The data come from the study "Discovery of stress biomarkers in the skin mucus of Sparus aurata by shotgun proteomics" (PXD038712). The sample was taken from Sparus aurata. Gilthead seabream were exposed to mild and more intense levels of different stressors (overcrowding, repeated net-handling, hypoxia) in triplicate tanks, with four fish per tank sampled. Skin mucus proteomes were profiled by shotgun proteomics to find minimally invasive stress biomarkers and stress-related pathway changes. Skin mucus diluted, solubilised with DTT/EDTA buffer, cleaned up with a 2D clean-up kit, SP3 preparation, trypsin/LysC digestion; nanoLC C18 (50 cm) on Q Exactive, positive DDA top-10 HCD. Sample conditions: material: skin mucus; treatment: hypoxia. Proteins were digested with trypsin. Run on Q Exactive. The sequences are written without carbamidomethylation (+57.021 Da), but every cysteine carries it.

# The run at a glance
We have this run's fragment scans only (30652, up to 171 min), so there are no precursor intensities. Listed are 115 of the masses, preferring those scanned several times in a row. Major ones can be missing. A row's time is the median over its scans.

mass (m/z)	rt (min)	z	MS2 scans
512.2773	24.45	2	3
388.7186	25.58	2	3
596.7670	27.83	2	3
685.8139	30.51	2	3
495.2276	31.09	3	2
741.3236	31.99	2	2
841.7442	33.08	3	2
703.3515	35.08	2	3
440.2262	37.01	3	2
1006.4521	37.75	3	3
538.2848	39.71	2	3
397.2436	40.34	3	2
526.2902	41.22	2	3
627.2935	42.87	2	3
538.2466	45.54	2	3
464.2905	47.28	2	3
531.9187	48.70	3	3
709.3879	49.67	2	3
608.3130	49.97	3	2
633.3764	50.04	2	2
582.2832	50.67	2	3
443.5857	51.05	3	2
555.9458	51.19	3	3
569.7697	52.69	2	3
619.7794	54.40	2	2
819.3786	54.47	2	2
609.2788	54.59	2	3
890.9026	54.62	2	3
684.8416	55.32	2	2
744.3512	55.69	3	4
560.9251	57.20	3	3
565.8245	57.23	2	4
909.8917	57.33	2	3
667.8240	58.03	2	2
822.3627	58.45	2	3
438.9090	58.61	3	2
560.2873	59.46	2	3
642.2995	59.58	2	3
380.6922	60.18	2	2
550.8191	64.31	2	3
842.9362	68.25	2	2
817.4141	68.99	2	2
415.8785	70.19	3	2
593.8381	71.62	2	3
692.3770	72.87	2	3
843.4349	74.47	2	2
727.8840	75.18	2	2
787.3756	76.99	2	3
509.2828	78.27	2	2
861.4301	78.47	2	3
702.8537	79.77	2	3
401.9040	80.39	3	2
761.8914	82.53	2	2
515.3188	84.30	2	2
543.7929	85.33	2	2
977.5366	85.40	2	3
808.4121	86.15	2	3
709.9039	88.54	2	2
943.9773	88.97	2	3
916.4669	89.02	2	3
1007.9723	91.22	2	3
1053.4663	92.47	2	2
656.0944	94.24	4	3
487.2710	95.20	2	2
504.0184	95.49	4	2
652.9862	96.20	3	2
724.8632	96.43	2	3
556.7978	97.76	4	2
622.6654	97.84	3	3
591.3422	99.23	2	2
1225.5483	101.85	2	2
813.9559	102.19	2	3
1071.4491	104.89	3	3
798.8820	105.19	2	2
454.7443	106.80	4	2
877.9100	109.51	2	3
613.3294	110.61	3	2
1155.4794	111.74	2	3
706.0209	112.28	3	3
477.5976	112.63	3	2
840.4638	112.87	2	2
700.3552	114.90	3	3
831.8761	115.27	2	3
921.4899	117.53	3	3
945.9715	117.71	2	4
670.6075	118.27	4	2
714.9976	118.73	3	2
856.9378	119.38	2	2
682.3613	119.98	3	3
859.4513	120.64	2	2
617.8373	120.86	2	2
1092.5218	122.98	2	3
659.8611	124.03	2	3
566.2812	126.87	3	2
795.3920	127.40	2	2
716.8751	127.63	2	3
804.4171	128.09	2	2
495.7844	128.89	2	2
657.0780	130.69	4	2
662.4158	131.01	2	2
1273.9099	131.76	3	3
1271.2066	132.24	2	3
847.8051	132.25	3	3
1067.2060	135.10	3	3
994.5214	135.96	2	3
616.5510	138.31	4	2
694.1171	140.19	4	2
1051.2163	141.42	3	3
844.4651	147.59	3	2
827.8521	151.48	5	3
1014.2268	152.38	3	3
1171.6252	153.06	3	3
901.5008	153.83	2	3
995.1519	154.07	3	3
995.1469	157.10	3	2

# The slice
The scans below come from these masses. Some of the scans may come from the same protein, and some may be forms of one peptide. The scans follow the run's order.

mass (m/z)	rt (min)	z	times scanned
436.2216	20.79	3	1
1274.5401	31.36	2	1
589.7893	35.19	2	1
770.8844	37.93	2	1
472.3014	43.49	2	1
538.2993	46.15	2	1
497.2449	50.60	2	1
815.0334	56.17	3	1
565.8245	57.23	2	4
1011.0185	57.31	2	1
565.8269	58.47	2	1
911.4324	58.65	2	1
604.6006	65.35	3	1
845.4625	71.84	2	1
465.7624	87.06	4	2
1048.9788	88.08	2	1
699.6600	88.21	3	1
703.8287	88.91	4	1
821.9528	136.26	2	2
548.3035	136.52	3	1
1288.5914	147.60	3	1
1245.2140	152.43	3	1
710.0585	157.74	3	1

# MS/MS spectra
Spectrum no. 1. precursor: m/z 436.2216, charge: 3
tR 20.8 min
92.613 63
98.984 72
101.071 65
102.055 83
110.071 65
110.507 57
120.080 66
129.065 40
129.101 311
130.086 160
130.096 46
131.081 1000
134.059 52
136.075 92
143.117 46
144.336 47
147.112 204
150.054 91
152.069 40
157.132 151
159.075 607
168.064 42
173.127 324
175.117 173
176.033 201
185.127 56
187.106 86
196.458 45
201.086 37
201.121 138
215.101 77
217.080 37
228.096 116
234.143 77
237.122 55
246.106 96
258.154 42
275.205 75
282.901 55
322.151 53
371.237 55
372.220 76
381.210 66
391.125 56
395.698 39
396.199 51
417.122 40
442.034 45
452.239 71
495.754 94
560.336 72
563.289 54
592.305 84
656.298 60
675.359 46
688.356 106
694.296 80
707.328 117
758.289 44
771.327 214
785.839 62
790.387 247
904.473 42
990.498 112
Peak assignments: y1+ (147.112); y2+ (275.205); y5+ (560.336); y6+ (675.359); y7+ (790.387); y7++ (395.698); y8++ (452.239); y9+ (990.498); y9++ (495.754); b2+ (159.075); b3+ (246.106); y1-H2O+ (129.101); y1-NH3+ (130.086); b3-H2O+ (228.096); a2+ (131.081); int SL-CO (173.127); int SL (201.121); int DDGE (417.122); imm E (102.055)
Call: SASASLDDGEVKK - 0.99

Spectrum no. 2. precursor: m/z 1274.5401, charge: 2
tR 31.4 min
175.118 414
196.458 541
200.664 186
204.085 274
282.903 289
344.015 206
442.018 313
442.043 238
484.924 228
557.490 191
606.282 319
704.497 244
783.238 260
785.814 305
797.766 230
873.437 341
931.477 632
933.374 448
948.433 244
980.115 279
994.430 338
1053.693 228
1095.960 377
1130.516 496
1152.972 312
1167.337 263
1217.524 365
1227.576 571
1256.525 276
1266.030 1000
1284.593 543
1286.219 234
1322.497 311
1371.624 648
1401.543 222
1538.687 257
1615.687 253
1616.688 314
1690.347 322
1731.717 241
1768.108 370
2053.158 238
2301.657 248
Peak assignments: y1+ (175.118); y5+ (606.282); y8+ (873.437); y10+ (1130.516); y11+ (1227.576); y12+ (1284.593); y13+ (1371.624); y15+ (1615.687); y18++ (994.430); y21++ (1152.972); b8+ (933.374); precursor-NH3++ (1266.030); y15+ M+1 (1616.688)
Call: DKDSDKEDEDSGPPCGPISTNER - 0.90

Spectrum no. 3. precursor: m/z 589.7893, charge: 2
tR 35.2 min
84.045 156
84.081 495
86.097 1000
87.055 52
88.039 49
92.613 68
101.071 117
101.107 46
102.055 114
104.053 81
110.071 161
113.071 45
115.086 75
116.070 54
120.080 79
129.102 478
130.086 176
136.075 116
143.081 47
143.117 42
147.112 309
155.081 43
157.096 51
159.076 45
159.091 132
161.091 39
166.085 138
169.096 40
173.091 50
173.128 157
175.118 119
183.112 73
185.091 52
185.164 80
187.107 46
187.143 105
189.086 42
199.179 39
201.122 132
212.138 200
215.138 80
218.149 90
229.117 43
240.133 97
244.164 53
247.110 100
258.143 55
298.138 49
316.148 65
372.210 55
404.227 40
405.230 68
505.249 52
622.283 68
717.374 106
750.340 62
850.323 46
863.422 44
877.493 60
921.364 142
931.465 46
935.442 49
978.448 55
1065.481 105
Peak assignments: y1+ (147.112); y5+ (622.283); y6+ (750.340); y7+ (863.422); y8+ (978.448); y9+ (1065.481); b2+ (201.122); b3+ (316.148); y1-H2O+ (129.102); y1-NH3+ (130.086); y2-H2O+ (258.143); b2-H2O+ (183.112); b3-H2O+ (298.138); a2+ (173.128); imm E-H2O (84.045); imm K-NH3 (84.081); imm L/I (86.097); imm D (88.039); imm Q (101.071); imm K (101.107); imm E (102.055); imm M (104.053)
Call: ISDIQSQMEK - 0.99

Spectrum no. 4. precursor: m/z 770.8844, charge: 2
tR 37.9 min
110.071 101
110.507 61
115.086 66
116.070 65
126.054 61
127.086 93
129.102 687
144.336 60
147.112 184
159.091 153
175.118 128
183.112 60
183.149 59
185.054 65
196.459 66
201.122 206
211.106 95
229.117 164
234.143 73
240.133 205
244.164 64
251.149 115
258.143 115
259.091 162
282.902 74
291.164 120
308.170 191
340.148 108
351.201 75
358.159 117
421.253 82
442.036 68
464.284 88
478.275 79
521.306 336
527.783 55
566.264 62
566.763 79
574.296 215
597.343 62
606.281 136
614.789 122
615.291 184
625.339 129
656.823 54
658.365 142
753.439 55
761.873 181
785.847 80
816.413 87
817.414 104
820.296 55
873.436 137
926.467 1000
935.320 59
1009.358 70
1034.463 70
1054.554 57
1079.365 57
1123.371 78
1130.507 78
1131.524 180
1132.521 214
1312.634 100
Peak assignments: y1+ (147.112); y2+ (234.143); y3+ (291.164); y5+ (574.296); y9+ (926.467); y10+ (1054.554); y10++ (527.783); y12+ (1312.634); y12++ (656.823); b2+ (229.117); b3+ (358.159); b5+ (615.291); y1-H2O+ (129.102); b2-H2O+ (211.106); b3-H2O+ (340.148); a2+ (201.122); precursor-H2O++ (761.873); imm W (159.091)
Call: EVEEKPGPTPWGSK - 0.99

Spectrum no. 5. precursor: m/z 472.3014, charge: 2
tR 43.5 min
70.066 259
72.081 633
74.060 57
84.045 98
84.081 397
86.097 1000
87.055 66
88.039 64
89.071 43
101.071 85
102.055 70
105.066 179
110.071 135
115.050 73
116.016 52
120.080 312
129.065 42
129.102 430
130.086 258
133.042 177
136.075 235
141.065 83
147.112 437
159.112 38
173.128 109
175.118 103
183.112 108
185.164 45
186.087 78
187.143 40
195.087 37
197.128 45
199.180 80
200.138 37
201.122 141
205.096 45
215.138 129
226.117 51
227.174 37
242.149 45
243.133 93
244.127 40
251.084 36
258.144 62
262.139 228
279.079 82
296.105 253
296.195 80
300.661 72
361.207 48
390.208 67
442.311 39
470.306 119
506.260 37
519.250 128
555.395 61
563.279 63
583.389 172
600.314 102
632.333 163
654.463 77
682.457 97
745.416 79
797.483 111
Peak assignments: y1+ (147.112); y2+ (262.139); y3+ (361.207); b4+ (470.306); b5+ (583.389); b6+ (682.457); b7+ (797.483); y1-H2O+ (129.102); y1-NH3+ (130.086); y2-H2O+ (244.127); a4+ (442.311); a5+ (555.395); a6+ (654.463); imm V (72.081); imm K-NH3 (84.081); imm L/I (86.097); imm D (88.039)
Call: RLSIIVDK - 0.98
Likely co-fragmented peptide: VTILEASGR, 2+, precursor 473.27. Ions: y1+ (175.118); b2+ (201.122); y4+ (390.208); y5+ (519.250); y6+ (632.333); y7+ (745.416)

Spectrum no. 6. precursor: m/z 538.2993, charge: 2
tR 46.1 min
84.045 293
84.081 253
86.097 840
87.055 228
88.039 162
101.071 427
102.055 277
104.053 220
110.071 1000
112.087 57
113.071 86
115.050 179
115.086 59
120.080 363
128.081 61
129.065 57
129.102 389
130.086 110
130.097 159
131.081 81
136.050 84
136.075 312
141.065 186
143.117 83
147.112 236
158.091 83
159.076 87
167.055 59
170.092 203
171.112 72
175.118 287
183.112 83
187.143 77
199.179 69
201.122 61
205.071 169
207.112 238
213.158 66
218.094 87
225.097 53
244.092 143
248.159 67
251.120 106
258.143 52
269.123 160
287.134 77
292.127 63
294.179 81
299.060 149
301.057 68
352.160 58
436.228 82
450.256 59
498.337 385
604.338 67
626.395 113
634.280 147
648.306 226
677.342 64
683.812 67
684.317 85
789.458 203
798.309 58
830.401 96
Peak assignments: y1+ (175.118); y4+ (498.337); y5+ (626.395); y6+ (789.458); b2+ (159.076); b3+ (287.134); y1-NH3+ (158.091); b2-H2O+ (141.065); b3-H2O+ (269.123); a2+ (131.081); imm Q-NH3 (84.045); imm L/I (86.097); imm Q (101.071); imm R-NH3 (112.087); imm Y (136.075)
Call: GTQYQPILR - 0.99

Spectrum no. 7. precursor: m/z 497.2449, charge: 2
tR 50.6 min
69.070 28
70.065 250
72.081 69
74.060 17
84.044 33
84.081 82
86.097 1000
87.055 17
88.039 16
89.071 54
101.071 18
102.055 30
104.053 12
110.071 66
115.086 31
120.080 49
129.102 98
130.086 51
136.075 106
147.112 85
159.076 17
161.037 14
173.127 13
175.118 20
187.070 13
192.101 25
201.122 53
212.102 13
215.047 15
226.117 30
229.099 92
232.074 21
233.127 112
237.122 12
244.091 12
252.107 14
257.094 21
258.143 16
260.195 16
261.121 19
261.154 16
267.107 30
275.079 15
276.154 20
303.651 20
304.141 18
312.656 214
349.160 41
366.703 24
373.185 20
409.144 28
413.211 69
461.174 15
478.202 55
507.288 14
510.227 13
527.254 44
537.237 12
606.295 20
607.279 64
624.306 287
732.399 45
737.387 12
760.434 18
Peak assignments: none
Call: unknown

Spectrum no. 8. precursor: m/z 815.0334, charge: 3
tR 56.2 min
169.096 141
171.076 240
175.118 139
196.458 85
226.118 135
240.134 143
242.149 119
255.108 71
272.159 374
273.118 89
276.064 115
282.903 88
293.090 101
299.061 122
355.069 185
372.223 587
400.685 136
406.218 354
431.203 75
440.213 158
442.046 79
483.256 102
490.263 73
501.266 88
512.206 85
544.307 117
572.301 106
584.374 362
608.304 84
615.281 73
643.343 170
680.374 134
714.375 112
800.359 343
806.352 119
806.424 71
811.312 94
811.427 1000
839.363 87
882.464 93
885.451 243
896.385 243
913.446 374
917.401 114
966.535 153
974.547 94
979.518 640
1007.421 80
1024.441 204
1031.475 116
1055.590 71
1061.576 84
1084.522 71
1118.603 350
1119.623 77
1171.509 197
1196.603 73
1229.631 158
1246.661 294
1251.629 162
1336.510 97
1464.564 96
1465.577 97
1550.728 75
Peak assignments: y3+ (372.223); y4+ (501.266); y5+ (572.301); y6+ (643.343); y7+ (714.375); y8+ (811.427); y8++ (406.218); y9+ (882.464); y10+ (979.518); y10++ (490.263); b8+ (917.401); b12+ (1336.510); b13+ (1464.564); y4-H2O+ (483.256); int APA (240.134); int QGS-H2O (255.108); int QGS (273.118); int PAAAE (440.213); b13+ M+1 (1465.577)
Call: LGLSCEEQGSCDQPAPAAAEPQK - 0.90

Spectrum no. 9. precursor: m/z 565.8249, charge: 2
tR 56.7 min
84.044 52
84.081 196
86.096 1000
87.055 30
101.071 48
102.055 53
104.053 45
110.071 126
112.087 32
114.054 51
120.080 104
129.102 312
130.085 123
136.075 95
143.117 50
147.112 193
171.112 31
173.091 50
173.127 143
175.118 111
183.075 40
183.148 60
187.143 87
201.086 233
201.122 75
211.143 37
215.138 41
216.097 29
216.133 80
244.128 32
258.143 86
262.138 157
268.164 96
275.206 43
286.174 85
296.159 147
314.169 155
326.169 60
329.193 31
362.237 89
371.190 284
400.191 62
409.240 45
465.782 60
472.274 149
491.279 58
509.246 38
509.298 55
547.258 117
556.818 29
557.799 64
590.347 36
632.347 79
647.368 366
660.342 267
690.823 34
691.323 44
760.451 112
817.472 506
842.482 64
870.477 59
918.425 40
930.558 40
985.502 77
Peak assignments: y1+ (147.112); y2+ (275.206); y3+ (362.237); y4+ (491.279); y5+ (590.347); y6+ (647.368); y7+ (760.451); y8+ (817.472); y8++ (409.240); y9+ (930.558); y9++ (465.782); y10++ (509.298); b1+ (114.054); b2+ (201.086); b3+ (314.169); b4+ (371.190); y1-H2O+ (129.102); y1-NH3+ (130.085); b2-H2O+ (183.075); b3-H2O+ (296.159); a2+ (173.091); a3+ (286.174); precursor-H2O++ (556.818); int LG-CO (143.117); int LG (171.112); int SL-CO (173.127); int SL (201.122); int SK (216.133); int SLG (258.143); imm E-H2O (84.044); imm K-NH3 (84.081); imm L/I (86.096); imm E (102.055)
Call: (ac)-ASLGIGVESKK - 0.99

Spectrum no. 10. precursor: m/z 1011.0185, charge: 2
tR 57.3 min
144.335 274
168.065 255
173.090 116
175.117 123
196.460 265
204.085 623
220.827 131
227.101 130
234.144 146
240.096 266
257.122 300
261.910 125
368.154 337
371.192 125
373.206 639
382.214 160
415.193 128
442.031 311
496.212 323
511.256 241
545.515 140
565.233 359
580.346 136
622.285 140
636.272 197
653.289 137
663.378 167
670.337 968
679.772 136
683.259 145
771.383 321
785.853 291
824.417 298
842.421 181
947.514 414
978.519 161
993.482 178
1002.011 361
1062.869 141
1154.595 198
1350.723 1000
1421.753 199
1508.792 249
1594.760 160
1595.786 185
Peak assignments: y3+ (373.206); y6+ (670.337); y7+ (771.383); y8+ (842.421); y11+ (1154.595); y13+ (1350.723); y14+ (1421.753); y15+ (1508.792); b2+ (257.122); y8-H2O+ (824.417); b2-NH3+ (240.096); b3-NH3+ (368.154); b4-NH3+ (496.212); b6-H2O+ (653.289); precursor-H2O++ (1002.011); int AT (173.090); int EP (227.101); int QQSA (415.193); int PVAQLA (580.346)
Call: QQQQSAPVAQLATPAEPEK - 0.99

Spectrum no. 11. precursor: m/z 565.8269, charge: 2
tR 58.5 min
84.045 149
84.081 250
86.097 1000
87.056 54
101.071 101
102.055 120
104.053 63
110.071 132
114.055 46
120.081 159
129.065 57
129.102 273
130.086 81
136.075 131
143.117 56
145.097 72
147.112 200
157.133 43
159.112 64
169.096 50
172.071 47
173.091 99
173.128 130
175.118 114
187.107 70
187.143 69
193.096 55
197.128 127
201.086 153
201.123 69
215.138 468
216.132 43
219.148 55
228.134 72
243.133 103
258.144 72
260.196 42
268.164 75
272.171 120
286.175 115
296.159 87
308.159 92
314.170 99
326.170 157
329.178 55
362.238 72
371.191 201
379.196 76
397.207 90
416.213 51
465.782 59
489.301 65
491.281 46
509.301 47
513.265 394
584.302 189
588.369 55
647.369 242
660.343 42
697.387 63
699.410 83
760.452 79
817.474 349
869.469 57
The same precursor as scan 9, but 2 min later. Recurring here: that scan's y1+, y3+, y4+, y6+, y7+, y8+, y9++ and y10++.
Peak assignments: y1+ (147.112); y3+ (362.238); y4+ (491.281); y6+ (647.369); y7+ (760.452); y8+ (817.474); y9++ (465.782); y10++ (509.301); b1+ (114.055); b2+ (201.086); b3+ (314.170); b4+ (371.191); y1-H2O+ (129.102); y1-NH3+ (130.086); b3-H2O+ (296.159); a2+ (173.091); a3+ (286.175); int GIG (228.134); int SLG (258.144); imm E-H2O (84.045); imm K-NH3 (84.081); imm L/I (86.097); imm E (102.055)
Call: (ac)-ASLGIGVESKK - 0.99

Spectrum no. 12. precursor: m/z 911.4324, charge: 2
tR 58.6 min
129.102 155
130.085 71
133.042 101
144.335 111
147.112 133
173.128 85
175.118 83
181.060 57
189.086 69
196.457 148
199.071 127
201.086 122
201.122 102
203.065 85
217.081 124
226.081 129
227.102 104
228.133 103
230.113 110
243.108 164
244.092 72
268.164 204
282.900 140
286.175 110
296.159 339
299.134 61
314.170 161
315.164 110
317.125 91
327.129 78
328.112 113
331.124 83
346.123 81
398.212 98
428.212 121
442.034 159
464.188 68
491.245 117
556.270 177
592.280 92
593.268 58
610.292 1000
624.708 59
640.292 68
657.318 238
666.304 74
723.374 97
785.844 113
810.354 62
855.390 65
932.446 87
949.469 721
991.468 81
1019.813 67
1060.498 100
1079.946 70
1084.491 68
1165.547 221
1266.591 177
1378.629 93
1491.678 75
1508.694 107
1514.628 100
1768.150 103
Peak assignments: y1+ (147.112); y3+ (398.212); y5+ (610.292); y6+ (723.374); y8+ (949.469); y10+ (1165.547); y11+ (1266.591); y13+ (1508.694); b2+ (201.086); b3+ (314.170); b4+ (428.212); b5+ (556.270); b6+ (657.318); y1-H2O+ (129.102); y1-NH3+ (130.085); y5-H2O+ (592.280); y5-NH3+ (593.268); y8-NH3+ (932.446); y9-H2O+ (1060.498); y13-NH3+ (1491.678); b3-H2O+ (296.159); b6-NH3+ (640.292); a3+ (286.175); int SI-CO (173.128); int TS (189.086); int SE-H2O (199.071); int SI (201.122); int SE (217.081); int EP (227.102); int IN (228.133); int QT (230.113); int NQ (243.108); int SIN (315.164); int PDN (327.129); int PDNH (464.188); int PEIPDN (666.304)
Call: (ac)-ASINQTSEPEIPDNHK - 0.99

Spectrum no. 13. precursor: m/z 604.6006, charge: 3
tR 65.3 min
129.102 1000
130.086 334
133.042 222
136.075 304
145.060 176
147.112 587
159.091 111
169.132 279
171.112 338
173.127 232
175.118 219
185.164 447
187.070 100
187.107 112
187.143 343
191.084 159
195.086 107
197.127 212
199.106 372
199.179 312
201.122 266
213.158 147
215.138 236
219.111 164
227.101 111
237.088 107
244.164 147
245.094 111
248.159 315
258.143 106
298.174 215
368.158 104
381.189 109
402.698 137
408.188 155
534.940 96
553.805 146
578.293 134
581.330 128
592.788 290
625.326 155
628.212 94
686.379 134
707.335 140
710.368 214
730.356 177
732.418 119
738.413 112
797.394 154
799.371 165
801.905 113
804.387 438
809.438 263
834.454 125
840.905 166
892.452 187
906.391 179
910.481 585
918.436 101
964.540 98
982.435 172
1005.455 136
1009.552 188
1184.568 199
Peak assignments: y1+ (147.112); y2+ (248.159); y3+ (408.188); y5+ (578.293); y6+ (707.335); y7+ (804.387); y7++ (402.698); y10+ (1184.568); y10++ (592.788); b2+ (145.060); b6+ (628.212); y1-H2O+ (129.102); y1-NH3+ (130.086); precursor++ (906.391); int PPW (381.189); imm C(cam) (133.042); imm W (159.091)
Call: SGCEGHPPWPEGICTK - 0.99

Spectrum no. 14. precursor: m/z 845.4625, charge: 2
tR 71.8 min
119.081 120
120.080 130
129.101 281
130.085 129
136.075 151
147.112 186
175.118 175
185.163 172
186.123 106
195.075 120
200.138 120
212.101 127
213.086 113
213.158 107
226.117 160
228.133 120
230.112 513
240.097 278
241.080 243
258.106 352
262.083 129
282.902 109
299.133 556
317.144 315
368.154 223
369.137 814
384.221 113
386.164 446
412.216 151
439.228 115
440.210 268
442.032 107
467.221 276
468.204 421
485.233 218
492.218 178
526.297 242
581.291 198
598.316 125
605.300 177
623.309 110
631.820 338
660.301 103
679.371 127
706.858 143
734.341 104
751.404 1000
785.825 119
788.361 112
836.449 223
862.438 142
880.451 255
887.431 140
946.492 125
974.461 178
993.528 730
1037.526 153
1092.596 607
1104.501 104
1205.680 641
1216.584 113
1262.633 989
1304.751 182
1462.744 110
Peak assignments: y1+ (147.112); y4+ (526.297); y6+ (751.404); y7+ (880.451); y8+ (993.528); y9+ (1092.596); y10+ (1205.680); y11+ (1304.751); b2+ (258.106); b3+ (386.164); b4+ (485.233); b5+ (598.316); y1-H2O+ (129.101); y1-NH3+ (130.085); y7-H2O+ (862.438); b2-H2O+ (240.097); b2-NH3+ (241.080); b3-H2O+ (368.154); b3-NH3+ (369.137); b4-H2O+ (467.221); b4-NH3+ (468.204); b5-NH3+ (581.291); b6-H2O+ (679.371); b12-H2O++ (706.858); a2+ (230.112); precursor-H2O++ (836.449); int VL-CO (185.163); int QV-CO (200.138); int VL (213.158); int PQ (226.117); int QV (228.133); int EPQH (492.218); int PQHEL (605.300)
Call: QEQVLVLEPQHELK - 0.99

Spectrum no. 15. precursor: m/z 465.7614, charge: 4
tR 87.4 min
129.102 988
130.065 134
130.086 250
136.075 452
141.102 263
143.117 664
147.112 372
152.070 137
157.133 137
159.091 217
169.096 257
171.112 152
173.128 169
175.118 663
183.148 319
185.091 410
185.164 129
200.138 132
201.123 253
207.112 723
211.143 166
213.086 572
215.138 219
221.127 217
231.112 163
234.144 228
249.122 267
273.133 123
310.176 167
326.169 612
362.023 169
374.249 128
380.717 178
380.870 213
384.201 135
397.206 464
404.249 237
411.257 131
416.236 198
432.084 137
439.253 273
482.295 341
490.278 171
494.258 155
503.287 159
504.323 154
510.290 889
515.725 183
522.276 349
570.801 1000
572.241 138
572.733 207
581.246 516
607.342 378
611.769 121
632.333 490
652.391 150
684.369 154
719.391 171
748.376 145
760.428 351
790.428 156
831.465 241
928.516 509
Peak assignments: y1+ (175.118); y3+ (374.249); y4+ (503.287); y5+ (632.333); y6+ (760.428); y6++ (380.717); y7+ (831.465); y7++ (416.236); y8+ (928.516); y8+++ (310.176); y9++ (522.276); y10++ (570.801); y10+++ (380.870); b2+ (169.096); b4+ (397.206); b5+ (510.290); b6+ (607.342); a2+ (141.102); a5+ (482.295); int PLD (326.169); int PLDI (439.253)
Call: APLDIPIPDPAKEEAKR - 0.99

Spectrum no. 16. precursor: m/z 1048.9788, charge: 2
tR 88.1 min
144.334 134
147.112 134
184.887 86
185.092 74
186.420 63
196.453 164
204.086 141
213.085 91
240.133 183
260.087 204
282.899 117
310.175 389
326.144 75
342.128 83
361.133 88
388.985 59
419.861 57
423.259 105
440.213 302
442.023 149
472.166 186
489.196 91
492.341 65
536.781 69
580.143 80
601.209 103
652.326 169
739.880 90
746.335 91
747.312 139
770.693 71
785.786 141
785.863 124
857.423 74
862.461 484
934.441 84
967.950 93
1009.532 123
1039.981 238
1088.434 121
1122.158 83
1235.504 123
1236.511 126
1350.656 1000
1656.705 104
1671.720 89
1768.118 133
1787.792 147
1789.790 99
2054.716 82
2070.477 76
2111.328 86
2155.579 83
Peak assignments: y1+ (147.112); y2+ (310.175); y3+ (423.259); y5+ (652.326); y7+ (862.461); y8+ (1009.532); y11+ (1350.656); y12++ (739.880); b7+ (747.312); b10+ (1088.434); b11+ (1235.504); b16+ (1787.792); b2-H2O+ (213.085); b5-H2O+ (472.166); b6-H2O+ (601.209); b15-H2O+ (1656.705); precursor-H2O++ (1039.981); int SGD (260.087); int PDE (342.128); int TSGD (361.133); int PIND (440.213); int PDEF (489.196); b11+ M+1 (1236.511)
Call: ETSGDEKPDEFPINDIYK - 0.90

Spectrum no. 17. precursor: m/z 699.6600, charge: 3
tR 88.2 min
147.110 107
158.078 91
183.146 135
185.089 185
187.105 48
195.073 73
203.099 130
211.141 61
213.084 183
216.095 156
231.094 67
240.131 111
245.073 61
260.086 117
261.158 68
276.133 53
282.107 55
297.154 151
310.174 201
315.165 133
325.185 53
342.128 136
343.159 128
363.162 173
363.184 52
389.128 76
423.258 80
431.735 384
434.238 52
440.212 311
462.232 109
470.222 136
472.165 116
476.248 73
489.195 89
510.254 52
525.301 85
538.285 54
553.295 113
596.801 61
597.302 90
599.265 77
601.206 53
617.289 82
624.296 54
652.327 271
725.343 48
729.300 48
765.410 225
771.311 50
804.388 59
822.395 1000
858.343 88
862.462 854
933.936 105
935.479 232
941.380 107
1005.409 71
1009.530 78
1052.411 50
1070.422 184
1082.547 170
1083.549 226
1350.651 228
Same neutral mass as scan 16, at another charge and at about the same time. Shared peaks include that scan's y1+, y2+, y3+, y5+, y7+, y8+ and y11+.
Peak assignments: y1+ (147.110); y2+ (310.174); y3+ (423.258); y4+ (538.285); y5+ (652.327); y6+ (765.410); y7+ (862.462); y7++ (431.735); y8+ (1009.530); y11+ (1350.651); y16++ (933.936); b2+ (231.094); b2-H2O+ (213.084); b5-H2O+ (472.165); b6-H2O+ (601.206); b7-H2O+ (729.300); b9-H2O+ (941.380); b10-H2O+ (1070.422); a2+ (203.099); int SGD (260.086); int PIN (325.185); int PDE (342.128); int IND (343.159); int SGDE (389.128); int PIND (440.212); int DEKP (470.222); int PDEF (489.195); int PINDI (553.295)
Call: ETSGDEKPDEFPINDIYK - 0.99

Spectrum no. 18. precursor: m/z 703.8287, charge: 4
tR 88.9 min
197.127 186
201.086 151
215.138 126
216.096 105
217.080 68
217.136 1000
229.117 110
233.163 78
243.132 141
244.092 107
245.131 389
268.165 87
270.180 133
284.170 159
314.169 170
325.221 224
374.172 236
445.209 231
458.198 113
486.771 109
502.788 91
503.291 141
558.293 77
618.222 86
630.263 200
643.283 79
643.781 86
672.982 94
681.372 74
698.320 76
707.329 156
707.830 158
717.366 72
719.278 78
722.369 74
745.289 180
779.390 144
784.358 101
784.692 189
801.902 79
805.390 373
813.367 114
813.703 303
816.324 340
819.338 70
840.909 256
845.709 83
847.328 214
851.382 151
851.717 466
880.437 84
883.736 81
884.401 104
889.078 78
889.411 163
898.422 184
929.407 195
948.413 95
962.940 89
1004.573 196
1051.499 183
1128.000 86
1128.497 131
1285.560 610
Peak assignments: y2+ (284.170); y5+ (630.263); y6+ (745.289); y7+ (816.324); y8+ (929.407); y11+ (1285.560); y11++ (643.283); y12++ (707.329); y14++ (805.390); y15++ (840.909); y16++ (898.422); y17++ (962.940); y20++ (1128.000); y22+++ (813.703); b2+ (245.131); b3+ (374.172); b4+ (445.209); b5+ (558.293); y12-H2O++ (698.320); b16-NH3++ (884.401); a2+ (217.136); int PV (197.127); int EA (201.086); int LE-CO (215.138); int TN (216.096); int DT (217.080); int ID (229.117); int LE (243.132); int NE (244.092); int APV (268.165); int LEA (314.169); int PVK (325.221); int PVKPCV (681.372); y11++ M+1 (643.781); y12++ M+1 (707.830); y20++ M+1 (1128.497)
Call: MLEAIDTNEDAPVKPCVIADCGEHK - 0.99
Likely co-fragmented peptide: GREDCTQINSGNYWNDRPCTDRVPSVCVR, 5+, precursor 703.12. Ions: b4+ (458.198); b5+ (618.222); y6+ (717.366); b6+ (719.278); b7+ (847.328)

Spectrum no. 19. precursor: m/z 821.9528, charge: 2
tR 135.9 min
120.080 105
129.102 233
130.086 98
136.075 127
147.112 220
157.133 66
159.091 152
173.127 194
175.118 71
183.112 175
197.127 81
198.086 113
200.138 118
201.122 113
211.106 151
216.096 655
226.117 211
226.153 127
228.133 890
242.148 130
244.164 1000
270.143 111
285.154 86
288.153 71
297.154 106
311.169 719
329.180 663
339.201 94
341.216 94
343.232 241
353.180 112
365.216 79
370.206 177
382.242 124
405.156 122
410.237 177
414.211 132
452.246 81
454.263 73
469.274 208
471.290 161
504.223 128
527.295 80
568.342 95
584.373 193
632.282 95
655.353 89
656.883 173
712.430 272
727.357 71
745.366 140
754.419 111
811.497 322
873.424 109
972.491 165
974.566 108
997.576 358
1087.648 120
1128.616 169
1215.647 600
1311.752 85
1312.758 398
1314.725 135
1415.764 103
Peak assignments: y1+ (147.112); y2+ (244.164); y3+ (343.232); y4+ (471.290); y5+ (584.373); y6+ (712.430); y7+ (811.497); y8+ (997.576); y9+ (1128.616); y10+ (1215.647); y11+ (1314.725); y12+ (1415.764); b2+ (228.133); b3+ (329.180); y1-H2O+ (129.102); y1-NH3+ (130.086); y2-H2O+ (226.153); y4-NH3+ (454.263); b2-NH3+ (211.106); b3-H2O+ (311.169); b4-H2O+ (410.237); a2+ (200.138); int TV-CO (173.127); int TV-H2O (183.112); int VP (197.127); int NT-H2O (198.086); int TV (201.122); int NT (216.096); int QL (242.148); int TVS-H2O (270.143); int TVS (288.153); int VQL (341.216); int QLQ (370.206); int SMW (405.156); int WVQ (414.211); int VQLQ (469.274); int VSMW (504.223); int WVQL (527.295); imm W (159.091)
Call: LNTVSMWVQLQVPK - 0.99

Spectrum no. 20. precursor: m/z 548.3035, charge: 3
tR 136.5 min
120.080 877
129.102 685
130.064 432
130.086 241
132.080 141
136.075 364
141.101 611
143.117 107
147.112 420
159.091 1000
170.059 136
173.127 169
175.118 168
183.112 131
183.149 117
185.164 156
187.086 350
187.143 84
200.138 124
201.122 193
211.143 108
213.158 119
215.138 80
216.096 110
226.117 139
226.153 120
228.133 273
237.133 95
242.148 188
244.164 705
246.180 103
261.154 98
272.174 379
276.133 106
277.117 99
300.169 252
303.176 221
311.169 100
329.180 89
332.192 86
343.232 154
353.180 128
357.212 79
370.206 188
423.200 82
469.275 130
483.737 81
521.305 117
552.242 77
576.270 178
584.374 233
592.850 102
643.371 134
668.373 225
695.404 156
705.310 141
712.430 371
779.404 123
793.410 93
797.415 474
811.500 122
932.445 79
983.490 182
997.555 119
Same neutral mass as scan 19, at another charge. The peaks in common include that scan's b2+, b3+, y1+, y2+, y3+, y5+, y6+ and y7+.
Peak assignments: y1+ (147.112); y2+ (244.164); y3+ (343.232); y5+ (584.374); y6+ (712.430); y7+ (811.500); b2+ (228.133); b3+ (329.180); y1-H2O+ (129.102); y1-NH3+ (130.086); y2-H2O+ (226.153); y6-NH3+ (695.404); b3-H2O+ (311.169); a2+ (200.138); int QLQ (370.206); int VQLQ (469.275); imm W (159.091)
Call: LNTVSMWVQLQVPK - 0.99

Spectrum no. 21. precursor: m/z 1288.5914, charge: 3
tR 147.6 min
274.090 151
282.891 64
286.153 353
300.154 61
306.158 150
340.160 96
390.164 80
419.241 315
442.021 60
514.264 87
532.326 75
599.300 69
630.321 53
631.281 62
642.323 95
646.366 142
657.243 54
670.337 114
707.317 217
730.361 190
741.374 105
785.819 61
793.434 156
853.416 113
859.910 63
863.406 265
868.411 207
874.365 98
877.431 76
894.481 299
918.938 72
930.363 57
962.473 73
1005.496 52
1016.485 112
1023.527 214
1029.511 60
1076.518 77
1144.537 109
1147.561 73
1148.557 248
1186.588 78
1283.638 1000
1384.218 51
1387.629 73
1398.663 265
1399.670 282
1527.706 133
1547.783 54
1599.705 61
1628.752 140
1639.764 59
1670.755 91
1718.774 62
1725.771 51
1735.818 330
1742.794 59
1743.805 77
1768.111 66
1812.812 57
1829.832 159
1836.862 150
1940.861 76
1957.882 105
Peak assignments: y2+ (306.158); y3+ (419.241); y4+ (532.326); y5+ (646.366); y6+ (793.434); y7+ (894.481); y8+ (1023.527); y9+ (1186.588); y10+ (1283.638); y10++ (642.323); y11+ (1398.663); y12+ (1527.706); y13+ (1628.752); y14+ (1742.794); y15+ (1829.832); y16+ (1957.882); b2+ (286.153); b4+ (514.264); b7+ (853.416); b8+ (1016.485); b9+ (1144.537); b11+ (1387.629); y14-NH3+ (1725.771); y15-NH3+ (1812.812); y16-NH3+ (1940.861); int PNQ (340.160); int PYE (390.164); int PNQYQ (631.281); y11+ M+1 (1399.670); y14+ M+1 (1743.805)
Call: VWLDPNQYQQDMTSSIQSNTEDPYETFNIIMR - 0.99
Likely co-fragmented peptide: AVELDAAASQLNSNDAFVLVTPGGTFQWVGVGASDTEK, 3+, precursor 1288.97. Ions: b3+ (300.154); b6+ (599.300); b7+ (670.337); y7+ (707.317); b8+ (741.374); y9+ (863.406); y10+ (962.473); y11+ (1148.557); y17+ (1735.818); y18+ (1836.862)

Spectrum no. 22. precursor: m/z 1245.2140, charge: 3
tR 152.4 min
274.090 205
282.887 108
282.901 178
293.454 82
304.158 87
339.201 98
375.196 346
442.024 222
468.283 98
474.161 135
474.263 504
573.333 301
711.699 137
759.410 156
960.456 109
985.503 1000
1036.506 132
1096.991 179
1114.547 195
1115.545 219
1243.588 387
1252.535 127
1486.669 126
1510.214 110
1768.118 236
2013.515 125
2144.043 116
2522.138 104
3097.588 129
Peak assignments: y2+ (304.158); y3+ (375.196); y4+ (474.263); y5+ (573.333); y6+ (759.410); y8+ (985.503); y9+ (1114.547); y10+ (1243.588); y12+ (1486.669); b11+ (1252.535); b5-NH3+ (474.161); y9+ M+1 (1115.545)
Call: NGDGFIDLQEYIGDMFTSEDNEEEPEWVVAER - 0.90

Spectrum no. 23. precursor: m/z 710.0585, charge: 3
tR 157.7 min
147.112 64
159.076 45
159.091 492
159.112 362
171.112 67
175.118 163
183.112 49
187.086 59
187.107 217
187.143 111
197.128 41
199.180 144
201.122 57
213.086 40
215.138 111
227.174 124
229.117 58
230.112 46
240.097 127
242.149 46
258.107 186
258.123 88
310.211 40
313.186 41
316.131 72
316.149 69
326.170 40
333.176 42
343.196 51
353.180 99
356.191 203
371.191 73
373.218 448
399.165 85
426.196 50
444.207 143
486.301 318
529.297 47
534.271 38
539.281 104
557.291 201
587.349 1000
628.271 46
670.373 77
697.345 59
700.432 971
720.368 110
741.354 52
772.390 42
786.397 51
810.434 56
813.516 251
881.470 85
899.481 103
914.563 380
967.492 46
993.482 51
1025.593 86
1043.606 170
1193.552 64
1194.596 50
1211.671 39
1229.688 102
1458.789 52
Peak assignments: y1+ (175.118); y3+ (373.218); y4+ (486.301); y5+ (587.349); y6+ (700.432); y7+ (813.516); y8+ (914.563); y9+ (1043.606); y10+ (1229.688); y13+ (1458.789); b2+ (187.107); b3+ (316.149); b4+ (444.207); b5+ (557.291); b6+ (670.373); b9+ (899.481); y3-NH3+ (356.191); y9-H2O+ (1025.593); y10-H2O+ (1211.671); b4-H2O+ (426.196); b5-H2O+ (539.281); b8-H2O+ (810.434); b9-H2O+ (881.470); a2+ (159.112); a5+ (529.297); int SA (159.076); int IS-H2O (183.112); int TL-CO (187.143); int TL-H2O (197.128); int LI-CO (199.180); int IS (201.122); int TL (215.138); int LI (227.174); int VE (229.117); int SAA (230.112); int EQ-H2O (240.097); int QL (242.149); int EQ (258.107); int AW (258.123); int ISAA (343.196); int EQL-H2O (353.180); int EQL (371.191); imm W (159.091)
Call: SVEQLISAAWETLITLPTR - 0.99

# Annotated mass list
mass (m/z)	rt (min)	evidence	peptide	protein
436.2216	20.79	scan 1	SASASLDDGEVKK	VAPB
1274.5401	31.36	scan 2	DKDSDKEDEDSGPPCGPISTNER	PSME1
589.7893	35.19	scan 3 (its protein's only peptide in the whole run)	ISDIQSQMEK	DDX18 (rests on one peptide)
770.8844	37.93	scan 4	EVEEKPGPTPWGSK	ARPC1B
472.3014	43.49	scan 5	RLSIIVDK	CALU
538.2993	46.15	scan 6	GTQYQPILR	DNMT1
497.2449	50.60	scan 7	no label	-
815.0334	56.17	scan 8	LGLSCEEQGSCDQPAPAAAEPQK	Caspase a (A0A671UXN2)
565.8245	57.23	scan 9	(ac)-ASLGIGVESKK	PSME1
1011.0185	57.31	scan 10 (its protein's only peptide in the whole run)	QQQQSAPVAQLATPAEPEK	CHERP (rests on one peptide)
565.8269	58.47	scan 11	(ac)-ASLGIGVESKK	PSME1
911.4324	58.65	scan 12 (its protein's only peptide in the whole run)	(ac)-ASINQTSEPEIPDNHK	akt1s1 (rests on one peptide)
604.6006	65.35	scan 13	SGCEGHPPWPEGICTK	NPLOC4
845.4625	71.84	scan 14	QEQVLVLEPQHELK	VAPB
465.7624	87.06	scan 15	APLDIPIPDPAKEEAKR	PSME1
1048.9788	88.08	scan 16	ETSGDEKPDEFPINDIYK	Caspase a (A0A671UXN2)
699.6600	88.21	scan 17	ETSGDEKPDEFPINDIYK	Caspase a (A0A671UXN2)
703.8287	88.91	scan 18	MLEAIDTNEDAPVKPCVIADCGEHK	PPID
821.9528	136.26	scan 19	LNTVSMWVQLQVPK	PSME1
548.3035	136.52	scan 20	LNTVSMWVQLQVPK	PSME1
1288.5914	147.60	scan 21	VWLDPNQYQQDMTSSIQSNTEDPYETFNIIMR	AQR
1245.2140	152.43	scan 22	NGDGFIDLQEYIGDMFTSEDNEEEPEWVVAER	CALU
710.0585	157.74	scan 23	SVEQLISAAWETLITLPTR	ADPGK

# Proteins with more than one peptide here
- Scans 1 and 14: 2 peptides of VAMP associated protein B and C (VAPB, A0A671VWK3). These scans cover residues 4-17 and 158-170 of its 247 residues.
- Scans 2, 9, 11, 15, 19 and 20: 4 peptides of Proteasome activator complex subunit 1 (PSME1, A0A671VJZ2). These scans cover residues 2-12, 58-74, 88-110 and 129-142 of its 250 residues.
- Scans 5 and 22: 2 peptides of Calumenin a (CALU, A0A671UDV4). These scans cover residues 72-79 and 203-234 of its 315 residues.
- Scans 8, 16 and 17: 2 peptides of Caspase a (LOC115594230, A0A671UXN2). These scans cover residues 87-109 and 234-251 of its 403 residues.